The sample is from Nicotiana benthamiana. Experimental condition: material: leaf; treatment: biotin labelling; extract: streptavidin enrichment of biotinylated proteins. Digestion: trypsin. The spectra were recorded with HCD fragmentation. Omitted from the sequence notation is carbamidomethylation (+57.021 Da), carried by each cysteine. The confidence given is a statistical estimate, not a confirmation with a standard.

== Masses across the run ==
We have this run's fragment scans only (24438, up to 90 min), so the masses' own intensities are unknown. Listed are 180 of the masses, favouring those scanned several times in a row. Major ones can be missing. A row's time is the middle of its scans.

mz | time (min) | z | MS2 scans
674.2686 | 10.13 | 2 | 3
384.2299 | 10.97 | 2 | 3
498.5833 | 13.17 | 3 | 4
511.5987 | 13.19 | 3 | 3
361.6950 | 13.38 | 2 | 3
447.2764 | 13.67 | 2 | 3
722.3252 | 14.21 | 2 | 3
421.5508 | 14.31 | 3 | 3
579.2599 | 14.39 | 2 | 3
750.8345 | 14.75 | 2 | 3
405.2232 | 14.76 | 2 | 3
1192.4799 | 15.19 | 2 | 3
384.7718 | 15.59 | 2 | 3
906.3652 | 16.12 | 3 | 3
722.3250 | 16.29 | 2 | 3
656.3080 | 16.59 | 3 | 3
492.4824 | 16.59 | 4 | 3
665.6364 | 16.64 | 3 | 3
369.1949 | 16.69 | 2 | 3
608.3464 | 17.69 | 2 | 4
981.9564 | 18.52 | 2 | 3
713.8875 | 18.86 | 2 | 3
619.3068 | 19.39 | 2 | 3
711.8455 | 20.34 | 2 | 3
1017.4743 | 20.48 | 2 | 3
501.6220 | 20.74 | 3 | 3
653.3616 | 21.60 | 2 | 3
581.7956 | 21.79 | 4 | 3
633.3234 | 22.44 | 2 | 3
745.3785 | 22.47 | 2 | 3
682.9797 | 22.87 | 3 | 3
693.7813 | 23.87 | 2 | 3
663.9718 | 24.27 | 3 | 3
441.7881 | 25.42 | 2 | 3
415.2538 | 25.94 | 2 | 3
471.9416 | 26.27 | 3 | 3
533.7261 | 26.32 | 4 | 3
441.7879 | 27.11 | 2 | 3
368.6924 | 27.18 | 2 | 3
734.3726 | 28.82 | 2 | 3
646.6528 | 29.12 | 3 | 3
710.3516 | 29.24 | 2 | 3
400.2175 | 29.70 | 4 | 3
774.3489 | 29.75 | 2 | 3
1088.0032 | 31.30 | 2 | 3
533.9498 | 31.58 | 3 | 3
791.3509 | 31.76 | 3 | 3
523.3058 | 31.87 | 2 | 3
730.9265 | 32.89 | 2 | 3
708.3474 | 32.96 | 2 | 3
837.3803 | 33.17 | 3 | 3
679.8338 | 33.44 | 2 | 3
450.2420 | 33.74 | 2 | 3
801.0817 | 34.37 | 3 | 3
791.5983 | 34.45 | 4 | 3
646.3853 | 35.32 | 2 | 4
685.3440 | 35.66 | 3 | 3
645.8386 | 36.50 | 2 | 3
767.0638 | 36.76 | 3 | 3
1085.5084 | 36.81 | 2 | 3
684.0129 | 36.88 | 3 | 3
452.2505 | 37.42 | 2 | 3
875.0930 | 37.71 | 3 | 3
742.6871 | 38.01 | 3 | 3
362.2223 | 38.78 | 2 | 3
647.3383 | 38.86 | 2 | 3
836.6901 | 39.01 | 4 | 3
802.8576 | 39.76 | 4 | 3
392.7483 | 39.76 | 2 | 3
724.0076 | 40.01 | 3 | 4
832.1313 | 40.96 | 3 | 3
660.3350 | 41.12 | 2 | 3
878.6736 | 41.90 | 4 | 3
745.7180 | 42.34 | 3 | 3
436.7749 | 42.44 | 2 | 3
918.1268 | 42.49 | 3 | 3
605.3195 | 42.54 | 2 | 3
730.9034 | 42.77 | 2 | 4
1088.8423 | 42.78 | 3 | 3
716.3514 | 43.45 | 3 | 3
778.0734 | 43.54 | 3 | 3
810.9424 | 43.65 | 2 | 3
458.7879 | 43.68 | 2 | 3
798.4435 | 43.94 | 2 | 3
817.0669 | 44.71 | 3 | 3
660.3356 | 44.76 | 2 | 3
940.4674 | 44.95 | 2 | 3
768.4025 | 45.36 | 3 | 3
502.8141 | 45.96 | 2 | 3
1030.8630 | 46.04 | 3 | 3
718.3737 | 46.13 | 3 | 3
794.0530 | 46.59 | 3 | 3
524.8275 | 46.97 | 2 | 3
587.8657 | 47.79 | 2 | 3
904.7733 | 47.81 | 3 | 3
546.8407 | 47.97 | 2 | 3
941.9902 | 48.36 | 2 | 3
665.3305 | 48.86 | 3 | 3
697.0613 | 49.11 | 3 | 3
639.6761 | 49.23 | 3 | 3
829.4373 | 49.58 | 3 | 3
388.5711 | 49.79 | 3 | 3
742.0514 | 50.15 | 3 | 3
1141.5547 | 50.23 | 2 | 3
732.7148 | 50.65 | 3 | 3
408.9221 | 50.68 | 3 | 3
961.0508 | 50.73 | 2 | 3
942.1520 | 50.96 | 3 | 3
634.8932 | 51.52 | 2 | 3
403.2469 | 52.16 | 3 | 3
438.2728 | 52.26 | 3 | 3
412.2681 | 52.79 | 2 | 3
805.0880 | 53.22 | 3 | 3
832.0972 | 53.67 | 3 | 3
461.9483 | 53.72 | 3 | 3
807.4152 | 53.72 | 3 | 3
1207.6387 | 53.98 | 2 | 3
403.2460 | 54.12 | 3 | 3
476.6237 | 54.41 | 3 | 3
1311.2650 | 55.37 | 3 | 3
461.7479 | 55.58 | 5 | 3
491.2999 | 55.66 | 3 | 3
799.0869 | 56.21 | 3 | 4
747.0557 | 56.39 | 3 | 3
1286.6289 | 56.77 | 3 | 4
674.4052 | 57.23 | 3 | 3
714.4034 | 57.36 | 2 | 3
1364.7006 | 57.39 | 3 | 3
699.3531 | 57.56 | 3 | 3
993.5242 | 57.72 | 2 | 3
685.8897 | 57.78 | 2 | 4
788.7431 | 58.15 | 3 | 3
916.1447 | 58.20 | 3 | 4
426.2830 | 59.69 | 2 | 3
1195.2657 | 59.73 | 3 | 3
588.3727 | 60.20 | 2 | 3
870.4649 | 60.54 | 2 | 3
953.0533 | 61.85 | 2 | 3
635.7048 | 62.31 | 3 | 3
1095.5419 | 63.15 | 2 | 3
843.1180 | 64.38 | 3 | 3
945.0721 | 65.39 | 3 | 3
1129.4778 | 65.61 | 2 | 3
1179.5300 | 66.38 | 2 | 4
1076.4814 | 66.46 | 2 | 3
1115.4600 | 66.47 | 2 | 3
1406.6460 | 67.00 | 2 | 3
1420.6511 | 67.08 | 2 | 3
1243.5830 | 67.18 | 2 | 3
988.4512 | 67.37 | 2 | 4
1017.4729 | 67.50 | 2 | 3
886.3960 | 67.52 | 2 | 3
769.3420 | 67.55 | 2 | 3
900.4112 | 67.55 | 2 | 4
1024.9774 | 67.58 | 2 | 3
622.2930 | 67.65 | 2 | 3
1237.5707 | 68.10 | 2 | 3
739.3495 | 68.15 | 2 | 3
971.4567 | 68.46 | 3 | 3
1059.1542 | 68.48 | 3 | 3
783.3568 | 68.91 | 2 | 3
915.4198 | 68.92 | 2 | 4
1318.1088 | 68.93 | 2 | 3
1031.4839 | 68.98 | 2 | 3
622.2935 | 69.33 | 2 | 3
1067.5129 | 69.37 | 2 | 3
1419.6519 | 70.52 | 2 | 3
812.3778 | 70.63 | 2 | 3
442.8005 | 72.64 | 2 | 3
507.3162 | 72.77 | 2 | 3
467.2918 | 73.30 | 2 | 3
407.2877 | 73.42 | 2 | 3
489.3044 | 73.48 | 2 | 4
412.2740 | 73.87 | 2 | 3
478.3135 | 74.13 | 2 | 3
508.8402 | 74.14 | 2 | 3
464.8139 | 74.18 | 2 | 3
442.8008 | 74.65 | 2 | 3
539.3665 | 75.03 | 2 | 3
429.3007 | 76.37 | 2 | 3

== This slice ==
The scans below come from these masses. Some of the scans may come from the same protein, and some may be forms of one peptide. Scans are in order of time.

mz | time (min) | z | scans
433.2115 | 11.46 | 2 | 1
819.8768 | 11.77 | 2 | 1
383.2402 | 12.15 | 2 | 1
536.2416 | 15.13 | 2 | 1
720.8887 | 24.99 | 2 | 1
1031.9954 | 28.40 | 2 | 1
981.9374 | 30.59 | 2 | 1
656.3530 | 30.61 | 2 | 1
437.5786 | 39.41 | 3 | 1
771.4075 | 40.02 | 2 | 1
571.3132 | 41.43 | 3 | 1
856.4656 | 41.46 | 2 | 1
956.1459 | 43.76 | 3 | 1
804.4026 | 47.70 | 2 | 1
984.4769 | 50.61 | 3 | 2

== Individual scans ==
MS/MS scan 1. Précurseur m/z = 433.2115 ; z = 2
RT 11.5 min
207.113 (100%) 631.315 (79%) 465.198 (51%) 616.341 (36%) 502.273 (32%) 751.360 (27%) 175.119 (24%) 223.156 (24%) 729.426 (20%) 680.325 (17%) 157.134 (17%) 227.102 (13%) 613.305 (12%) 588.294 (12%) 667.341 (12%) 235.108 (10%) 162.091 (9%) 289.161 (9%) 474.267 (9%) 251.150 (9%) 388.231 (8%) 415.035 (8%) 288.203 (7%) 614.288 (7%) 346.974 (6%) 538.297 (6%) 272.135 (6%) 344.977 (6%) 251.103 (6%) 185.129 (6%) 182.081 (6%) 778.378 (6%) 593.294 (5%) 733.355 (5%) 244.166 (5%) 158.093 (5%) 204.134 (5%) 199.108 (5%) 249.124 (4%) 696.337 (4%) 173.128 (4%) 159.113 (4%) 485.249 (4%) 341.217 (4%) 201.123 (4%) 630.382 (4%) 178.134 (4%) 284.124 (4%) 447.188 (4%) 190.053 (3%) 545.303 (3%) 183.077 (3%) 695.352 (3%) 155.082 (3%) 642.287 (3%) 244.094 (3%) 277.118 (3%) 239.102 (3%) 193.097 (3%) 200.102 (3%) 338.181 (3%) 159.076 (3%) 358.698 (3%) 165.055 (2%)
Matched peaks: y1 +R 175.119, y2 +N 289.161, y3 +V 388.231, y4 +N 502.273, y5 +E 631.315, y6 +F 778.378, b2 +SF 235.108, y1-NH3 158.093, y2-NH3 272.135, y4-NH3 485.249, y5-H2O 613.305, y5-NH3 614.288, a2 207.113, internal EN 244.094, internal FE-CO 249.124, internal FE 277.118
Leading candidate: SFENVNR
Conf.: 99%
Other possibilities: n/a
From: Uncharacterized protein LOC104228725 (LOC104228725, A0A1U7WHX9, Nicotiana sylvestris)

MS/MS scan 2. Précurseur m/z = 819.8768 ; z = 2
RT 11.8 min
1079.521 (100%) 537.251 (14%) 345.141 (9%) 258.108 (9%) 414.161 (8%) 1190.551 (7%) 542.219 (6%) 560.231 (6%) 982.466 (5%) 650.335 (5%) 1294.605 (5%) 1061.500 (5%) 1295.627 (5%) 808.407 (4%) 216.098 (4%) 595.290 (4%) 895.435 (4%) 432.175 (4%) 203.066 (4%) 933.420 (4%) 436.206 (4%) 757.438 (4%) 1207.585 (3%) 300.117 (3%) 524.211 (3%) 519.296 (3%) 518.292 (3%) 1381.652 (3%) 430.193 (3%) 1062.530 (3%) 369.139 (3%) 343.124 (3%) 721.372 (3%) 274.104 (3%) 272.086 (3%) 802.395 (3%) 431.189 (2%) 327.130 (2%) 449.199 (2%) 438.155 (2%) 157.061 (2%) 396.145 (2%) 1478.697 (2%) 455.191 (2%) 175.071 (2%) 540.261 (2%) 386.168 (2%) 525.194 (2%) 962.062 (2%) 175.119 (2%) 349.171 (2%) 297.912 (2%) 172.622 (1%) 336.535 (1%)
Matched peaks: y3 +SDK 349.171, y4 +S 436.206, y5 +T 537.251, y6 +I 650.335, y7 +A 721.372, y8 +S 808.407, y9 +S 895.435, y10 +S 982.466, y11 +P 1079.521, y11^2 540.261, y12 +Q 1207.585, y13 +S 1294.605, y14 +S 1381.652, b3 +AAD 258.108, b4 +S 345.141, b5 +S 432.175, b6 +Q 560.231, y11-H2O 1061.500, y12-NH3 1190.551, y12-H2O^2 595.290, b4-H2O 327.130, b5-H2O 414.161, b6-H2O 542.219, internal SS-H2O 157.061, internal SS 175.071, internal DS 203.066, internal SQ 216.098, internal ADS 274.104, internal PSSSA 430.193
Leading candidate: AADSSQPSSSAITSSDK
Conf.: 99%
Other possibilities: n/a
From: Uncharacterized protein LOC104245106 (LOC104245106, A0A1U7Y4C8, Nicotiana sylvestris)

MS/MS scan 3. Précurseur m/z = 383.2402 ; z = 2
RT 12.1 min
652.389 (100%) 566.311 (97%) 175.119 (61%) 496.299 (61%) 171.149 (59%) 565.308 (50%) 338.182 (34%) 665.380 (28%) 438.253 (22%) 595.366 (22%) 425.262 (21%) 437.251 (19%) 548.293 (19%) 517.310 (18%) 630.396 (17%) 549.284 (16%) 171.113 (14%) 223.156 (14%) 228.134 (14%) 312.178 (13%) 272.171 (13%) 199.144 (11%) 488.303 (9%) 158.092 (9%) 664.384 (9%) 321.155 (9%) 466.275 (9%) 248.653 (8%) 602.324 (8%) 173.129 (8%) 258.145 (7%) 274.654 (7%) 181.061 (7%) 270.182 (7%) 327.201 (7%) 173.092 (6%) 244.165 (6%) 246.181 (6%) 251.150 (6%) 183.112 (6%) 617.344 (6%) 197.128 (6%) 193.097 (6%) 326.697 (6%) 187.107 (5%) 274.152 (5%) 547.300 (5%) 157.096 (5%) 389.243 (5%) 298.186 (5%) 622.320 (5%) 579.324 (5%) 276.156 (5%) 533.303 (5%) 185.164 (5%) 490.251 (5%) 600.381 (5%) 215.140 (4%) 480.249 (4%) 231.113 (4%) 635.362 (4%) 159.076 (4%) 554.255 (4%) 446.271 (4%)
Matched peaks: y1 +R 175.119, y2 +H 312.178, y3 +I 425.262, y4 +A 496.299, y4^2 248.653, y5 +V 595.366, y5^2 298.186, y6 +G 652.389, y6^2 326.697, b2 +IG 171.113, b3 +V 270.182, y1-NH3 158.092, y6-NH3 635.362, internal GVA 228.134
Leading candidate: IGVAIHR
Conf.: 99%
Other possibilities: n/a
From: Uncharacterized protein LOC104228725 (LOC104228725, A0A1U7WHX9, Nicotiana sylvestris)

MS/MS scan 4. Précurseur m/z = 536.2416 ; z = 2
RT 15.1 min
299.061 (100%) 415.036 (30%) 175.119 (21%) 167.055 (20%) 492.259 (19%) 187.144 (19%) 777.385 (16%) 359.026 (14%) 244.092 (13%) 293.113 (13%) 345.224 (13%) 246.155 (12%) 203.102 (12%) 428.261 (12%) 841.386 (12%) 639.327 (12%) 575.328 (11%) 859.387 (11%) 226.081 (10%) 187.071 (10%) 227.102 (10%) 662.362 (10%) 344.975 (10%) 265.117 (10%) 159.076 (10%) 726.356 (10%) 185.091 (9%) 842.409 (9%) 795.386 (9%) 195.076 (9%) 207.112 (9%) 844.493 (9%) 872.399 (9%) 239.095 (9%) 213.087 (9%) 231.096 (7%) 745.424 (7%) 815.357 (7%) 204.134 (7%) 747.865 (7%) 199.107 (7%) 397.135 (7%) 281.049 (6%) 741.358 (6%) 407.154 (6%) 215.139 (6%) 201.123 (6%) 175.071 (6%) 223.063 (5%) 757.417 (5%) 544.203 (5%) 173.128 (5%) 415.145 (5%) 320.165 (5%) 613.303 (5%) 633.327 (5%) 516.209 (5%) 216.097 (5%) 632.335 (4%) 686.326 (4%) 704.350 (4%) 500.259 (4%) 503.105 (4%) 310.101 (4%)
Matched peaks: y1 +R 175.119, y2 +A 246.155, y3 +V 345.224, y4 +M(ox) 492.259, y5 +F 639.327, y5^2 320.165, y6 +S 726.356, y7 +D 841.386, b2 +ET 231.096, y4-CH4SO 428.261, y5-CH4SO 575.328, y6-CH4SO 662.362, y7-CH4SO 777.385, b2-H2O 213.087, b4-H2O 415.145, a2 203.102
Leading candidate: ETDSFM(ox)VAR
Conf.: 99%
Other possibilities: n/a
From: Pyruvate kinase (LOC104225052, A0A1U7WKB6, Nicotiana sylvestris)

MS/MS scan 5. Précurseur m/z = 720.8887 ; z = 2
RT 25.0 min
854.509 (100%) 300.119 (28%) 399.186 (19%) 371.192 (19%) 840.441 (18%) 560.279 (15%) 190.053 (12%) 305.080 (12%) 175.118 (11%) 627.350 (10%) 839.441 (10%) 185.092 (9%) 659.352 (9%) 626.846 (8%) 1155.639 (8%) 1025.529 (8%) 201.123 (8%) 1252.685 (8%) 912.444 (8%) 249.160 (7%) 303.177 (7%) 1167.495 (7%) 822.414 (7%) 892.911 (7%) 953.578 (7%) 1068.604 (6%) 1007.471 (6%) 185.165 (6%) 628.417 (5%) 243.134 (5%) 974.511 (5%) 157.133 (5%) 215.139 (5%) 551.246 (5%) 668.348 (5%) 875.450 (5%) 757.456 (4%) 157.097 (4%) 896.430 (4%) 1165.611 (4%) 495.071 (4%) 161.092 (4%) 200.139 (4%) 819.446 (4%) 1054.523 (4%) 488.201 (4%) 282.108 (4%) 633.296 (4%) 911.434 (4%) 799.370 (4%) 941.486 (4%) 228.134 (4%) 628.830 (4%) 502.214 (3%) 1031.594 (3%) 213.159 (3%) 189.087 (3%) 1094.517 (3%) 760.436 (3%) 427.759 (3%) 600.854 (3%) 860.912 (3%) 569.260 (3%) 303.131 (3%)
Matched peaks: y1 +R 175.118, y6 628.417, y7 +E 757.456, y8 +P 854.509, y8^2 427.759, y9 +V 953.578, y10 +D 1068.604, y11 +S 1155.639, y12 +P 1252.685, y12^2 626.846, b2 +ST 189.087, b5 +PSD 488.201, b6-H2O 569.260, a2 161.092, internal GAV 228.134, internal PSD-H2O 282.108, internal PSD 300.119, internal PSDV 399.186, y12^2 13C 627.350
Leading candidate: STPSDVPEGAVIIR
Conf.: 99%
Other possibilities: n/a
From: Uncharacterized protein LOC104232108 (LOC104232108, A0A1U7X9A6, Nicotiana sylvestris)

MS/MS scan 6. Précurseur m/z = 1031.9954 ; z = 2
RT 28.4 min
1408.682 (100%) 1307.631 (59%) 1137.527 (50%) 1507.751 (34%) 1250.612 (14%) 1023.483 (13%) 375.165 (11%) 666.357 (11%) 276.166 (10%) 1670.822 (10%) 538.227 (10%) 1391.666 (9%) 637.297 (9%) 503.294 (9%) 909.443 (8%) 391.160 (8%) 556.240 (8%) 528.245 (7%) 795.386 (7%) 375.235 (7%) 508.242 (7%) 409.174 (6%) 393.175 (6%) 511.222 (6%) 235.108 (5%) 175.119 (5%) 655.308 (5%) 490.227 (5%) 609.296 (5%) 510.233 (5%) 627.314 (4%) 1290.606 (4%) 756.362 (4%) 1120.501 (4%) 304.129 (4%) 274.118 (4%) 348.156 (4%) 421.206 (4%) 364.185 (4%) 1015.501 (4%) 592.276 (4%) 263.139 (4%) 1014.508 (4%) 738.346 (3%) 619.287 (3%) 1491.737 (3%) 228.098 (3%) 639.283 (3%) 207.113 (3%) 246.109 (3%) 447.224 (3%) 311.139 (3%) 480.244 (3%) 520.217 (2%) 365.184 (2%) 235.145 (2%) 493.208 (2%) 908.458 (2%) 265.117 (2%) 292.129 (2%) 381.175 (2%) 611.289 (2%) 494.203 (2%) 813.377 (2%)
Matched peaks: y1 +R 175.119, y2 +T 276.166, y3 +V 375.235, y4 +Q 503.294, y5 +Y 666.357, y7 +NE 909.443, y8 +N 1023.483, y9 +N 1137.527, y10 +I 1250.612, y11 +G 1307.631, y12 +T 1408.682, y13 +V 1507.751, y14 +Y 1670.822, b2 +FS 235.108, b3 +G 292.129, b4 +T 393.175, b5 +Y 556.240, b6 +V 655.308, b7 +T 756.362, b8 +G 813.377, y9-NH3 1120.501, y11-NH3 1290.606, y12-NH3 1391.666, b3-H2O 274.118, b4-H2O 375.165, b5-H2O 538.227, b6-H2O 637.297, b7-H2O 738.346, b9-H2O 908.458, a2 207.113, a4 365.184, a5 528.245, a6 627.314, internal SGT-H2O 228.098, internal YV-CO 235.145, internal SGT 246.109, internal YV 263.139, internal TY 265.117, internal TYV 364.185, internal SGTY 409.174, internal GTYV 421.206
Leading candidate: FSGTYVTGINNNEYQVTR
Conf.: 99%
Other possibilities: n/a
From: Methyltransferase (LOC104221372, A0A1U7VS68, Nicotiana sylvestris)

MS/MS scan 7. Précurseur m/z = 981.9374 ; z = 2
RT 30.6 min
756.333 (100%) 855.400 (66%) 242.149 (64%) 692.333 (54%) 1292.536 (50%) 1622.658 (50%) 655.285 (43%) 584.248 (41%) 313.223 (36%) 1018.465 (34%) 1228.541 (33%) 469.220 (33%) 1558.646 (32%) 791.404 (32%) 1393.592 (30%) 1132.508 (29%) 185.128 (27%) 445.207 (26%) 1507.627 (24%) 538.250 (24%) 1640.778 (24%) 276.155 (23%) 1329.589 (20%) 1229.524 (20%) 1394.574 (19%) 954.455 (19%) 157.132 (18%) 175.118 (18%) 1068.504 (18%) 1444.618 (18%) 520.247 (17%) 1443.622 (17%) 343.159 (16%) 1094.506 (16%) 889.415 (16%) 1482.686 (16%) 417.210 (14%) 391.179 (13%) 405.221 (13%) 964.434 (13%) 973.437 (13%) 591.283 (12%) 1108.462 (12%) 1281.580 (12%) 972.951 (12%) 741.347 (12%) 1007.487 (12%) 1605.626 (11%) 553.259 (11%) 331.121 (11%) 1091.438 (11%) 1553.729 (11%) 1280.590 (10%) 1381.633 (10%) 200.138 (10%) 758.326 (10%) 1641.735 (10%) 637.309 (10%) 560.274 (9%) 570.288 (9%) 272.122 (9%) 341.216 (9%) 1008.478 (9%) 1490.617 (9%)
Matched peaks: y1 +R 175.118, y3 +FM(ox) 469.220, y4 +D 584.248, y5 +A 655.285, y6 +T 756.333, y7 +V 855.400, y8 +Y 1018.465, y9 +N 1132.508, y10 +C 1292.536, y11 +T 1393.592, y12 +N 1507.627, y13 +D 1622.658, b2 +IA 185.128, b3 +G 242.149, b4 +V 341.216, b6 +DN 570.288, b10 1108.462, b15 1641.735, y3-CH4SO 405.221, y4-CH4SO 520.247, y5-CH4SO 591.283, y6-CH4SO 692.333, y7-CH4SO 791.404, y9-CH4SO 1068.504, y10-CH4SO 1228.541, y11-CH4SO 1329.589, y12-CH4SO 1443.622, y12-NH3 1490.617, y13-CH4SO 1558.646, y13-NH3 1605.626, b6-NH3 553.259, b10-NH3 1091.438, a2 157.132, a4 313.223, internal GVD 272.122, internal DNT 331.121, internal AGVD 343.159, y12-CH4SO 13C 1444.618
Leading candidate: IAGVDNTCNYVTADFM(ox)R
Conf.: 99%
Other possibilities: n/a
From: Methyltransferase (LOC104221372, A0A1U7VS68, Nicotiana sylvestris)

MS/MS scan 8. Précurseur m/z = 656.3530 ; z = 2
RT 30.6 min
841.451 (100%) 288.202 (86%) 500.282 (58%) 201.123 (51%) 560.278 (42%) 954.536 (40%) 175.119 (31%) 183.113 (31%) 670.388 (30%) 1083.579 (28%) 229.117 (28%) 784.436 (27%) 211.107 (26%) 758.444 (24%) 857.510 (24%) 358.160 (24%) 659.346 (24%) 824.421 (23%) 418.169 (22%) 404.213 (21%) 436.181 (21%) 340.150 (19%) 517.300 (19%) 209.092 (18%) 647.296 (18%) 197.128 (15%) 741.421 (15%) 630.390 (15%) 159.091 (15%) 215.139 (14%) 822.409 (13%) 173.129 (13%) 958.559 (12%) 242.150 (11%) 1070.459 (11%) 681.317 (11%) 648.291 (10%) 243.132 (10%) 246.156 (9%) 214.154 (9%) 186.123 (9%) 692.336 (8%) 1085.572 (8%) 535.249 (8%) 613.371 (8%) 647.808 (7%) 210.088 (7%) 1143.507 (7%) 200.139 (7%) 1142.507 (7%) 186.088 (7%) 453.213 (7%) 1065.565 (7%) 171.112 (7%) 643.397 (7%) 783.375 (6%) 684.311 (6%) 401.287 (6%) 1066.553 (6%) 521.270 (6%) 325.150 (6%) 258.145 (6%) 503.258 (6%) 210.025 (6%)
Matched peaks: y1 +R 175.119, y2 +I 288.202, y4 +PD 500.282, y5 +L 613.371, y6 +G 670.388, y7 +N 784.436, y8 +G 841.451, y9 +L 954.536, y10 +E 1083.579, b2 +EV 229.117, b3 +E 358.160, y8-NH3 824.421, y10-H2O 1065.565, y10-NH3 1066.553, b2-H2O 211.107, b3-H2O 340.150, b7-H2O 681.317, a2 201.123, internal LG 171.112, internal EL-CO 215.139, internal EL 243.132
Leading candidate: EVELGNGLPDIR
Conf.: 90%
Other possibilities: n/a
From: Methyltransferase (LOC104221372, A0A1U7VS68, Nicotiana sylvestris)
Likely co-fragmented peptide: NAHSATTWSGQYVGGAEAR/3 at m/z 654.97, with b2 186.088, y2 246.156, y5 503.258, y6 560.278, y7 659.346, y8 822.409

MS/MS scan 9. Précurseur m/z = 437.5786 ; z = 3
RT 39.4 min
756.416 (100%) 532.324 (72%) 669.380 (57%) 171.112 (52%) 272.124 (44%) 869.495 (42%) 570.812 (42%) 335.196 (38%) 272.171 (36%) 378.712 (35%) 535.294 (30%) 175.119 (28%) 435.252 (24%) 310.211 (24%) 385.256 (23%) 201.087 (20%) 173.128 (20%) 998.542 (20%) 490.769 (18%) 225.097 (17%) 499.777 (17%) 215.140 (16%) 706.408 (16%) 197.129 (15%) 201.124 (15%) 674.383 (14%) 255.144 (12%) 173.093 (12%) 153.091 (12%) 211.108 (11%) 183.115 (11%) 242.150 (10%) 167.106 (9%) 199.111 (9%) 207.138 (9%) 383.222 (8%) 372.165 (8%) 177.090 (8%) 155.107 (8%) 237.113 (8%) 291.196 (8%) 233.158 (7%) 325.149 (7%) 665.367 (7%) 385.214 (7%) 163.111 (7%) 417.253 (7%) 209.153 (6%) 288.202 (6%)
Matched peaks: y1 +R 175.119, y2 +P 272.171, y3 +L 385.256, y4 +F 532.324, y5 +H 669.380, y5^2 335.196, y6 +S 756.416, y6^2 378.712, y7 +I 869.495, y7^2 435.252, y8 +E 998.542, y8^2 499.777, y9^2 +A 535.294, y10^2 +A 570.812, b2 +GL 171.112, b3 +A 242.150, y2-NH3 255.144, y8-H2O^2 490.769, internal AE-CO 173.093, internal IS-CO 173.128, internal IS-H2O 183.115, internal AE 201.087, internal IS 201.124, internal SH 225.097, internal AAE 272.124, internal SHF 372.165
Leading candidate: GLAAEISHFLPR
Conf.: 99%
Other possibilities: n/a
From: Uncharacterized protein LOC104228725 (LOC104228725, A0A1U7WHX9, Nicotiana sylvestris)

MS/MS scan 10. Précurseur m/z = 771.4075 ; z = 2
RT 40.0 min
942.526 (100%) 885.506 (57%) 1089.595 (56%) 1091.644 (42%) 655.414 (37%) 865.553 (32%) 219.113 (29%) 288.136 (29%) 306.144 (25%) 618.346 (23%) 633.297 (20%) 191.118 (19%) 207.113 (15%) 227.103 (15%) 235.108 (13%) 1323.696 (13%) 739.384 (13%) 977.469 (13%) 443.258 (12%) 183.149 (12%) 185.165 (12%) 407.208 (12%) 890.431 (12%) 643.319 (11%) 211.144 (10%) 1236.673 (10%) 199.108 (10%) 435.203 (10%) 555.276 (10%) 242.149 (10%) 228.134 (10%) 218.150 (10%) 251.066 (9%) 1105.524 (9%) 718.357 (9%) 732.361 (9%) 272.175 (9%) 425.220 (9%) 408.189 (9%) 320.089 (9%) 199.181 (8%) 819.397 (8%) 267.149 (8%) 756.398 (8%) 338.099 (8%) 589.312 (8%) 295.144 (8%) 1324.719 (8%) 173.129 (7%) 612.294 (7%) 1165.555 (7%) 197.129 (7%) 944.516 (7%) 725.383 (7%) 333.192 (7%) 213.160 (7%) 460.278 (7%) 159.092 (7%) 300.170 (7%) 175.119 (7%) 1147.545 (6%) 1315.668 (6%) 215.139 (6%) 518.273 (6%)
Matched peaks: y2 +AK 218.150, y4 +EI 460.278, y6 +SA 618.346, y9 +PGI 885.506, y9^2 443.258, y10 +G 942.526, y11 +F 1089.595, y12 +F 1236.673, y13 +S 1323.696, b2 +FA 219.113, b3 +S 306.144, b3-H2O 288.136, b4-H2O 435.203, a2 191.118, internal SF-CO 207.113, internal SF 235.108, internal FF-CO 267.149, internal FF 295.144, internal PGISAE 555.276
Leading candidate: FASFFGPGISAEIAK
Conf.: 99%
Other possibilities: n/a
From: Uncharacterized protein LOC104245106 (LOC104245106, A0A1U7Y4C8, Nicotiana sylvestris)

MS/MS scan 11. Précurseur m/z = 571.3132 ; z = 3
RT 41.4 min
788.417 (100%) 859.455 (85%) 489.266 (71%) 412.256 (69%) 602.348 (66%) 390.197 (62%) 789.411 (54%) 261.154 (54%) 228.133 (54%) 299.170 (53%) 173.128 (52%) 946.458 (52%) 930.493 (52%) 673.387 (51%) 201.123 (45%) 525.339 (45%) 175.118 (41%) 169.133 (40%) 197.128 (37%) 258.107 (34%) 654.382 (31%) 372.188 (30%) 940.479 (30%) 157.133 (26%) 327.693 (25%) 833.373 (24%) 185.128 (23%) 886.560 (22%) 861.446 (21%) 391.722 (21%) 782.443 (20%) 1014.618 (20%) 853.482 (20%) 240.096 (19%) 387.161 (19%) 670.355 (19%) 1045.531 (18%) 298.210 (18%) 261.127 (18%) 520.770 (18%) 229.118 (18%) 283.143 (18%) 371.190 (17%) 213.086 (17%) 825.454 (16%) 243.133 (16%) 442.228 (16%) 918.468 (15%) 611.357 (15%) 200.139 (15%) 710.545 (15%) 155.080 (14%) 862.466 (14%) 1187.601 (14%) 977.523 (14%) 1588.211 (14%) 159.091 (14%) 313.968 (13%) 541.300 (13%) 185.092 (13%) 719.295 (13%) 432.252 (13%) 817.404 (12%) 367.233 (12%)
Matched peaks: y3 +GGK 261.154, y4 +E 390.197, y5 +V 489.266, y6 +L 602.348, y7 +A 673.387, y8 +D 788.417, y9 +A 859.455, y10 +A 930.493, y12 +EQ 1187.601, b2 +VQ 228.133, b3 +A 299.170, b4 +I 412.256, b5 +L 525.339, b6 +E 654.382, b7 +Q 782.443, b8 +A 853.482, y4-H2O 372.188, y11-H2O^2 520.770, a2 200.139, internal AI-CO 157.133, internal AI 185.128, internal VE-CO 201.123, internal VE 229.118, internal EQ-H2O 240.096, internal LE 243.133, internal EQ 258.107, internal AIL 298.210, internal LEQ 371.190, internal LEQA 442.228
Leading candidate: VQAILEQAADALVEGGK
Conf.: 99%
Other possibilities: n/a
From: Methyltransferase (LOC104221372, A0A1U7VS68, Nicotiana sylvestris)

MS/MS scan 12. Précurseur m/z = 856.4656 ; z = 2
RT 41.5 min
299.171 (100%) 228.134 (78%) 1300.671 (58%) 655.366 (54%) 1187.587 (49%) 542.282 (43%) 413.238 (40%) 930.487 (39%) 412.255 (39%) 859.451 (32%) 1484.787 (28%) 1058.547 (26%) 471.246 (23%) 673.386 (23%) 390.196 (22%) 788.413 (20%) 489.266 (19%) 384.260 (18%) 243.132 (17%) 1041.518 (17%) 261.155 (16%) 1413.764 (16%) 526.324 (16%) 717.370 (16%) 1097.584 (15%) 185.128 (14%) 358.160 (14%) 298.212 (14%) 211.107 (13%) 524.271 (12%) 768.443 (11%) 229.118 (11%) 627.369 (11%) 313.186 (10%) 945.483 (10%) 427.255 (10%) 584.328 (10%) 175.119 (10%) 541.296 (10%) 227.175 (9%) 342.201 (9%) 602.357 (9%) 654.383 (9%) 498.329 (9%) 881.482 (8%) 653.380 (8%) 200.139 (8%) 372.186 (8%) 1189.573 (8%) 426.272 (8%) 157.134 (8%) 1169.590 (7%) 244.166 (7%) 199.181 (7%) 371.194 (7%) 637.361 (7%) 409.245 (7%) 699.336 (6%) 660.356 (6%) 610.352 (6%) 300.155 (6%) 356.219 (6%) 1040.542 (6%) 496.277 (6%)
The same neutral mass as scan 11, at another charge and at about the same time. Shared peaks include scan 11's y3, y4, y5, y7, y8, y9, y10 and y12.
Matched peaks: y3 +GGK 261.155, y4 +E 390.196, y5 +V 489.266, y7 +AL 673.386, y8 +D 788.413, y9 +A 859.451, y10 +A 930.487, y11 +Q 1058.547, y12 +E 1187.587, y13 +L 1300.671, y14 +I 1413.764, y15 +A 1484.787, b2 +VQ 228.134, b3 +A 299.171, b4 +I 412.255, b6 +LE 654.383, y4-H2O 372.186, y11-H2O 1040.542, y11-NH3 1041.518, b2-NH3 211.107, b6-NH3 637.361, a2 200.139, a4 384.260, internal AI-CO 157.134, internal AI 185.128, internal IL-CO 199.181, internal IL 227.175, internal VE 229.118, internal LE 243.132, internal AIL 298.212, internal DAL 300.155, internal QAI 313.186, internal LVE 342.201, internal ILE 356.219, internal LEQ 371.194, internal ALVE 413.238, internal QAIL 426.272, internal AILE 427.255
Leading candidate: VQAILEQAADALVEGGK
Conf.: 99%
Other possibilities: n/a
From: Methyltransferase (LOC104221372, A0A1U7VS68, Nicotiana sylvestris)

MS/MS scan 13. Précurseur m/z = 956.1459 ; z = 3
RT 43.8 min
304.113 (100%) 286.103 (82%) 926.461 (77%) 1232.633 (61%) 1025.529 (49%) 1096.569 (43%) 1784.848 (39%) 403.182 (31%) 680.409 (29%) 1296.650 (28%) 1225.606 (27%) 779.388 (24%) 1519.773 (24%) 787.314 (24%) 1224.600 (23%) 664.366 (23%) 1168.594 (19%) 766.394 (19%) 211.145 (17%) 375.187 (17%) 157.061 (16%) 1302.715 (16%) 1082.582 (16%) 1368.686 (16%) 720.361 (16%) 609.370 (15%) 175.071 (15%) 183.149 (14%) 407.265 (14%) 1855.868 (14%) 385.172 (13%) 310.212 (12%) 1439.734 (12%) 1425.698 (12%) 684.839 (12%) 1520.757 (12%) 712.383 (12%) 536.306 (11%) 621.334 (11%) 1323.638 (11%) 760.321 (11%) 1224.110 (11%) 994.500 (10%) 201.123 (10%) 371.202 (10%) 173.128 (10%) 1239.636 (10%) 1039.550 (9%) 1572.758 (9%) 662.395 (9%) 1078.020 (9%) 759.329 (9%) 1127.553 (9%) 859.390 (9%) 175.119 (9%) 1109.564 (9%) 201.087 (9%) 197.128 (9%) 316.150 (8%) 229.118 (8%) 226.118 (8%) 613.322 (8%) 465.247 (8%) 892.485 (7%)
Matched peaks: y3 +FIK 407.265, y4 +E 536.306, y5 +Q 664.366, y6 +D 779.388, y7 +F 926.461, y8 +V 1025.529, y9 +A 1096.569, y10 +E 1225.606, y11 +A 1296.650, y12 +E 1425.698, y13 +F 1572.758, y15 +PD 1784.848, y16 +A 1855.868, y19^2 +GNK 1078.020, y20^2 +V 1127.553, y22^2 +PL 1232.633, b2 +SS 175.071, b3 +E 304.113, b4 +V 403.182, b6 +PL 613.322, b7 +V 712.383, b11 1082.582, y22-NH3^2 1224.110, b2-H2O 157.061, b3-H2O 286.103, b4-H2O 385.172, a4 375.187, internal PL-CO 183.149, internal VP 197.128, internal EA 201.087, internal EV-CO 201.123, internal PL 211.145, internal EV 229.118, internal VPL 310.212, internal SEV 316.150, internal GNKA 371.202, internal PLVGNK 609.370
Leading candidate: SSEVPLVGNKAPDFEAEAVFDQEFIK
Conf.: 99%
Other possibilities: n/a
From: a variant or close relative of thioredoxin-dependent peroxiredoxin (LOC104217636, A0A1U7VIR8, Nicotiana sylvestris)

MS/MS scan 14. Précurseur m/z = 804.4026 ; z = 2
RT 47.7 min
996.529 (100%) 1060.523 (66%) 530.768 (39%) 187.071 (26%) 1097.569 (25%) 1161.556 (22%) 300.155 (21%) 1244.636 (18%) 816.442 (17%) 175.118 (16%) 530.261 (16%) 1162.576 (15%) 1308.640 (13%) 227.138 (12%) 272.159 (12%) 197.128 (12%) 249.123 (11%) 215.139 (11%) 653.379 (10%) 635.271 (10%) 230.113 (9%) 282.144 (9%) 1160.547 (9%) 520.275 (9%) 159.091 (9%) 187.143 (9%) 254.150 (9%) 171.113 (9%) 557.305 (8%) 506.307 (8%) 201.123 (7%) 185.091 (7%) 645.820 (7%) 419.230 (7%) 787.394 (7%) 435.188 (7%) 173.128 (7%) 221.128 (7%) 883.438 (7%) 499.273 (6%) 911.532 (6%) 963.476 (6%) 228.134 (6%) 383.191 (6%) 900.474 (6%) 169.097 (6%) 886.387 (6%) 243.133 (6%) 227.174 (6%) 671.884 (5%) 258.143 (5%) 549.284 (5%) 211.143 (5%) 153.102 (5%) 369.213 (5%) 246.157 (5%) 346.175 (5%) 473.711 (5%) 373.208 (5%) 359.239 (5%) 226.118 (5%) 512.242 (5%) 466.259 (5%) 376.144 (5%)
Matched peaks: y1 +R 175.118, y2 +A 246.157, y3 +L 359.239, y4 +F 506.307, y5 +F 653.379, y6 +Y 816.442, y7 +M(ox) 963.476, y8 +P 1060.523, y8^2 530.768, y9 +T 1161.556, y10 +F 1308.640, b2 +EG 187.071, b3 +I 300.155, y8-CH4SO 996.529, y10-H2O^2 645.820, b3-H2O 282.144, b5-H2O 530.261, a3 272.159, internal FTP 346.175, internal GIFT 419.230
Leading candidate: EGIFTPM(ox)YFFLAR
Conf.: 99%
Other possibilities: n/a
From: Methyltransferase (LOC104221372, A0A1U7VS68, Nicotiana sylvestris)

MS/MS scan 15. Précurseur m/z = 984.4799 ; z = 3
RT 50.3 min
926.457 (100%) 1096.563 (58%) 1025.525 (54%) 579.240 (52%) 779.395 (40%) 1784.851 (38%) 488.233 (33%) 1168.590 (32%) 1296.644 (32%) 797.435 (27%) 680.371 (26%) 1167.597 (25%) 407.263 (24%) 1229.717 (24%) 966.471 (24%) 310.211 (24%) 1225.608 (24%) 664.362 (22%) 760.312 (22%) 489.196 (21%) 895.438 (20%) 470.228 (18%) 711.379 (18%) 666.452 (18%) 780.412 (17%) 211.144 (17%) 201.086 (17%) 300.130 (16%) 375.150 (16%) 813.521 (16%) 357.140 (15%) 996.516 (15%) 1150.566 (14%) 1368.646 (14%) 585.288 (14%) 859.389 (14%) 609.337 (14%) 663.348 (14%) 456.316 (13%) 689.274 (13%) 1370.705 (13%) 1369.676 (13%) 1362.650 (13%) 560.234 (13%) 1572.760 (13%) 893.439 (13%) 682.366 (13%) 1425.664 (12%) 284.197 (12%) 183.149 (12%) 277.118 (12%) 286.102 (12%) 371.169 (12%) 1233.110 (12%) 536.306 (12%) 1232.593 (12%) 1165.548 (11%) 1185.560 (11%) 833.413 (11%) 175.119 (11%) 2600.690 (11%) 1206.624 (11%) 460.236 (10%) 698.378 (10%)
Matched peaks: y3 +FIK 407.263, y4 +E 536.306, y5 +Q 664.362, y6 +D 779.395, y7 +F 926.457, y8 +V 1025.525, y10 +EA 1225.608, y11 +A 1296.644, y12 +E 1425.664, y13 +F 1572.760, y15 +PD 1784.851, y22^2 1232.593, b4 375.150, b5 +L 488.233, b6 +P 585.288, b7 +L 698.378, b8 +V 797.435, b11 +GNQ 1096.563, b12 +A 1167.597, b4-H2O 357.140, b5-H2O 470.228, b7-H2O 680.371, b12-NH3 1150.566, b14-NH3 1362.650, a5 460.236, internal LP-CO 183.149, internal EA 201.086, internal LP 211.144, internal FE 277.118, internal GNQ 300.130, internal PLV 310.211, internal GNQA 371.169, internal PDFE 489.196, internal PDFEA 560.234, internal PLVGNQ 609.337, internal PDFEAE 689.274
Leading candidate: ASSELPLVGNQAPDFEAEAVFDQEFIK
Conf.: 99%
Other possibilities: n/a
From: thioredoxin-dependent peroxiredoxin (LOC104217636, A0A1U7VIR8, Nicotiana sylvestris)

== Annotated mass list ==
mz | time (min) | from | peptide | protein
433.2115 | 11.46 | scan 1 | SFENVNR | Uncharacterized protein LOC104228725 (A0A1U7WHX9)
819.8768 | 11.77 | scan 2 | AADSSQPSSSAITSSDK | Uncharacterized protein LOC104245106 (A0A1U7Y4C8)
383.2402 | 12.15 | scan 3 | IGVAIHR | Uncharacterized protein LOC104228725 (A0A1U7WHX9)
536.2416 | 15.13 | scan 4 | ETDSFM(ox)VAR | Pyruvate kinase (A0A1U7WKB6)
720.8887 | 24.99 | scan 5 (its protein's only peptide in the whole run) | STPSDVPEGAVIIR | Uncharacterized protein LOC104232108 (A0A1U7X9A6) (rests on one peptide)
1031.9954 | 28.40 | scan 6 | FSGTYVTGINNNEYQVTR | Methyltransferase (A0A1U7VS68)
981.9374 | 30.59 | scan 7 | IAGVDNTCNYVTADFM(ox)R | Methyltransferase (A0A1U7VS68)
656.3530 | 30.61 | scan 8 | EVELGNGLPDIR | Methyltransferase (A0A1U7VS68)
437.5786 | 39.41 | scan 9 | GLAAEISHFLPR | Uncharacterized protein LOC104228725 (A0A1U7WHX9)
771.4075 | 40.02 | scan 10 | FASFFGPGISAEIAK | Uncharacterized protein LOC104245106 (A0A1U7Y4C8)
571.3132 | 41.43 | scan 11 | VQAILEQAADALVEGGK | Methyltransferase (A0A1U7VS68)
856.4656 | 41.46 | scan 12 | VQAILEQAADALVEGGK | Methyltransferase (A0A1U7VS68)
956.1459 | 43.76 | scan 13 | SSEVPLVGNKAPDFEAEAVFDQEFIK | a variant or close relative of thioredoxin-dependent peroxiredoxin (A0A1U7VIR8)
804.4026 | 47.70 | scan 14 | EGIFTPM(ox)YFFLAR | Methyltransferase (A0A1U7VS68)
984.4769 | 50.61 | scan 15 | ASSELPLVGNQAPDFEAEAVFDQEFIK | thioredoxin-dependent peroxiredoxin (A0A1U7VIR8)

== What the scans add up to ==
- Scans 1, 3 and 9: 3 peptides of Uncharacterized protein LOC104228725 (LOC104228725, A0A1U7WHX9, Nicotiana sylvestris). These scans cover residues 247-253, 502-508 and 662-673 of its 755 residues.
- Scans 2 and 10: 2 peptides of Uncharacterized protein LOC104245106 (LOC104245106, A0A1U7Y4C8, Nicotiana sylvestris). These scans cover residues 69-85 and 252-266 of its 283 residues.
- Scans 6, 7, 8, 11, 12 and 14: 5 peptides of Methyltransferase (LOC104221372, A0A1U7VS68, Nicotiana sylvestris). These scans cover residues 121-138, 145-161, 225-236 and 310-339 of its 344 residues.
- Scans 13 and 15: 2 peptides of thioredoxin-dependent peroxiredoxin (LOC104217636, A0A1U7VIR8, Nicotiana sylvestris) or of its close relatives.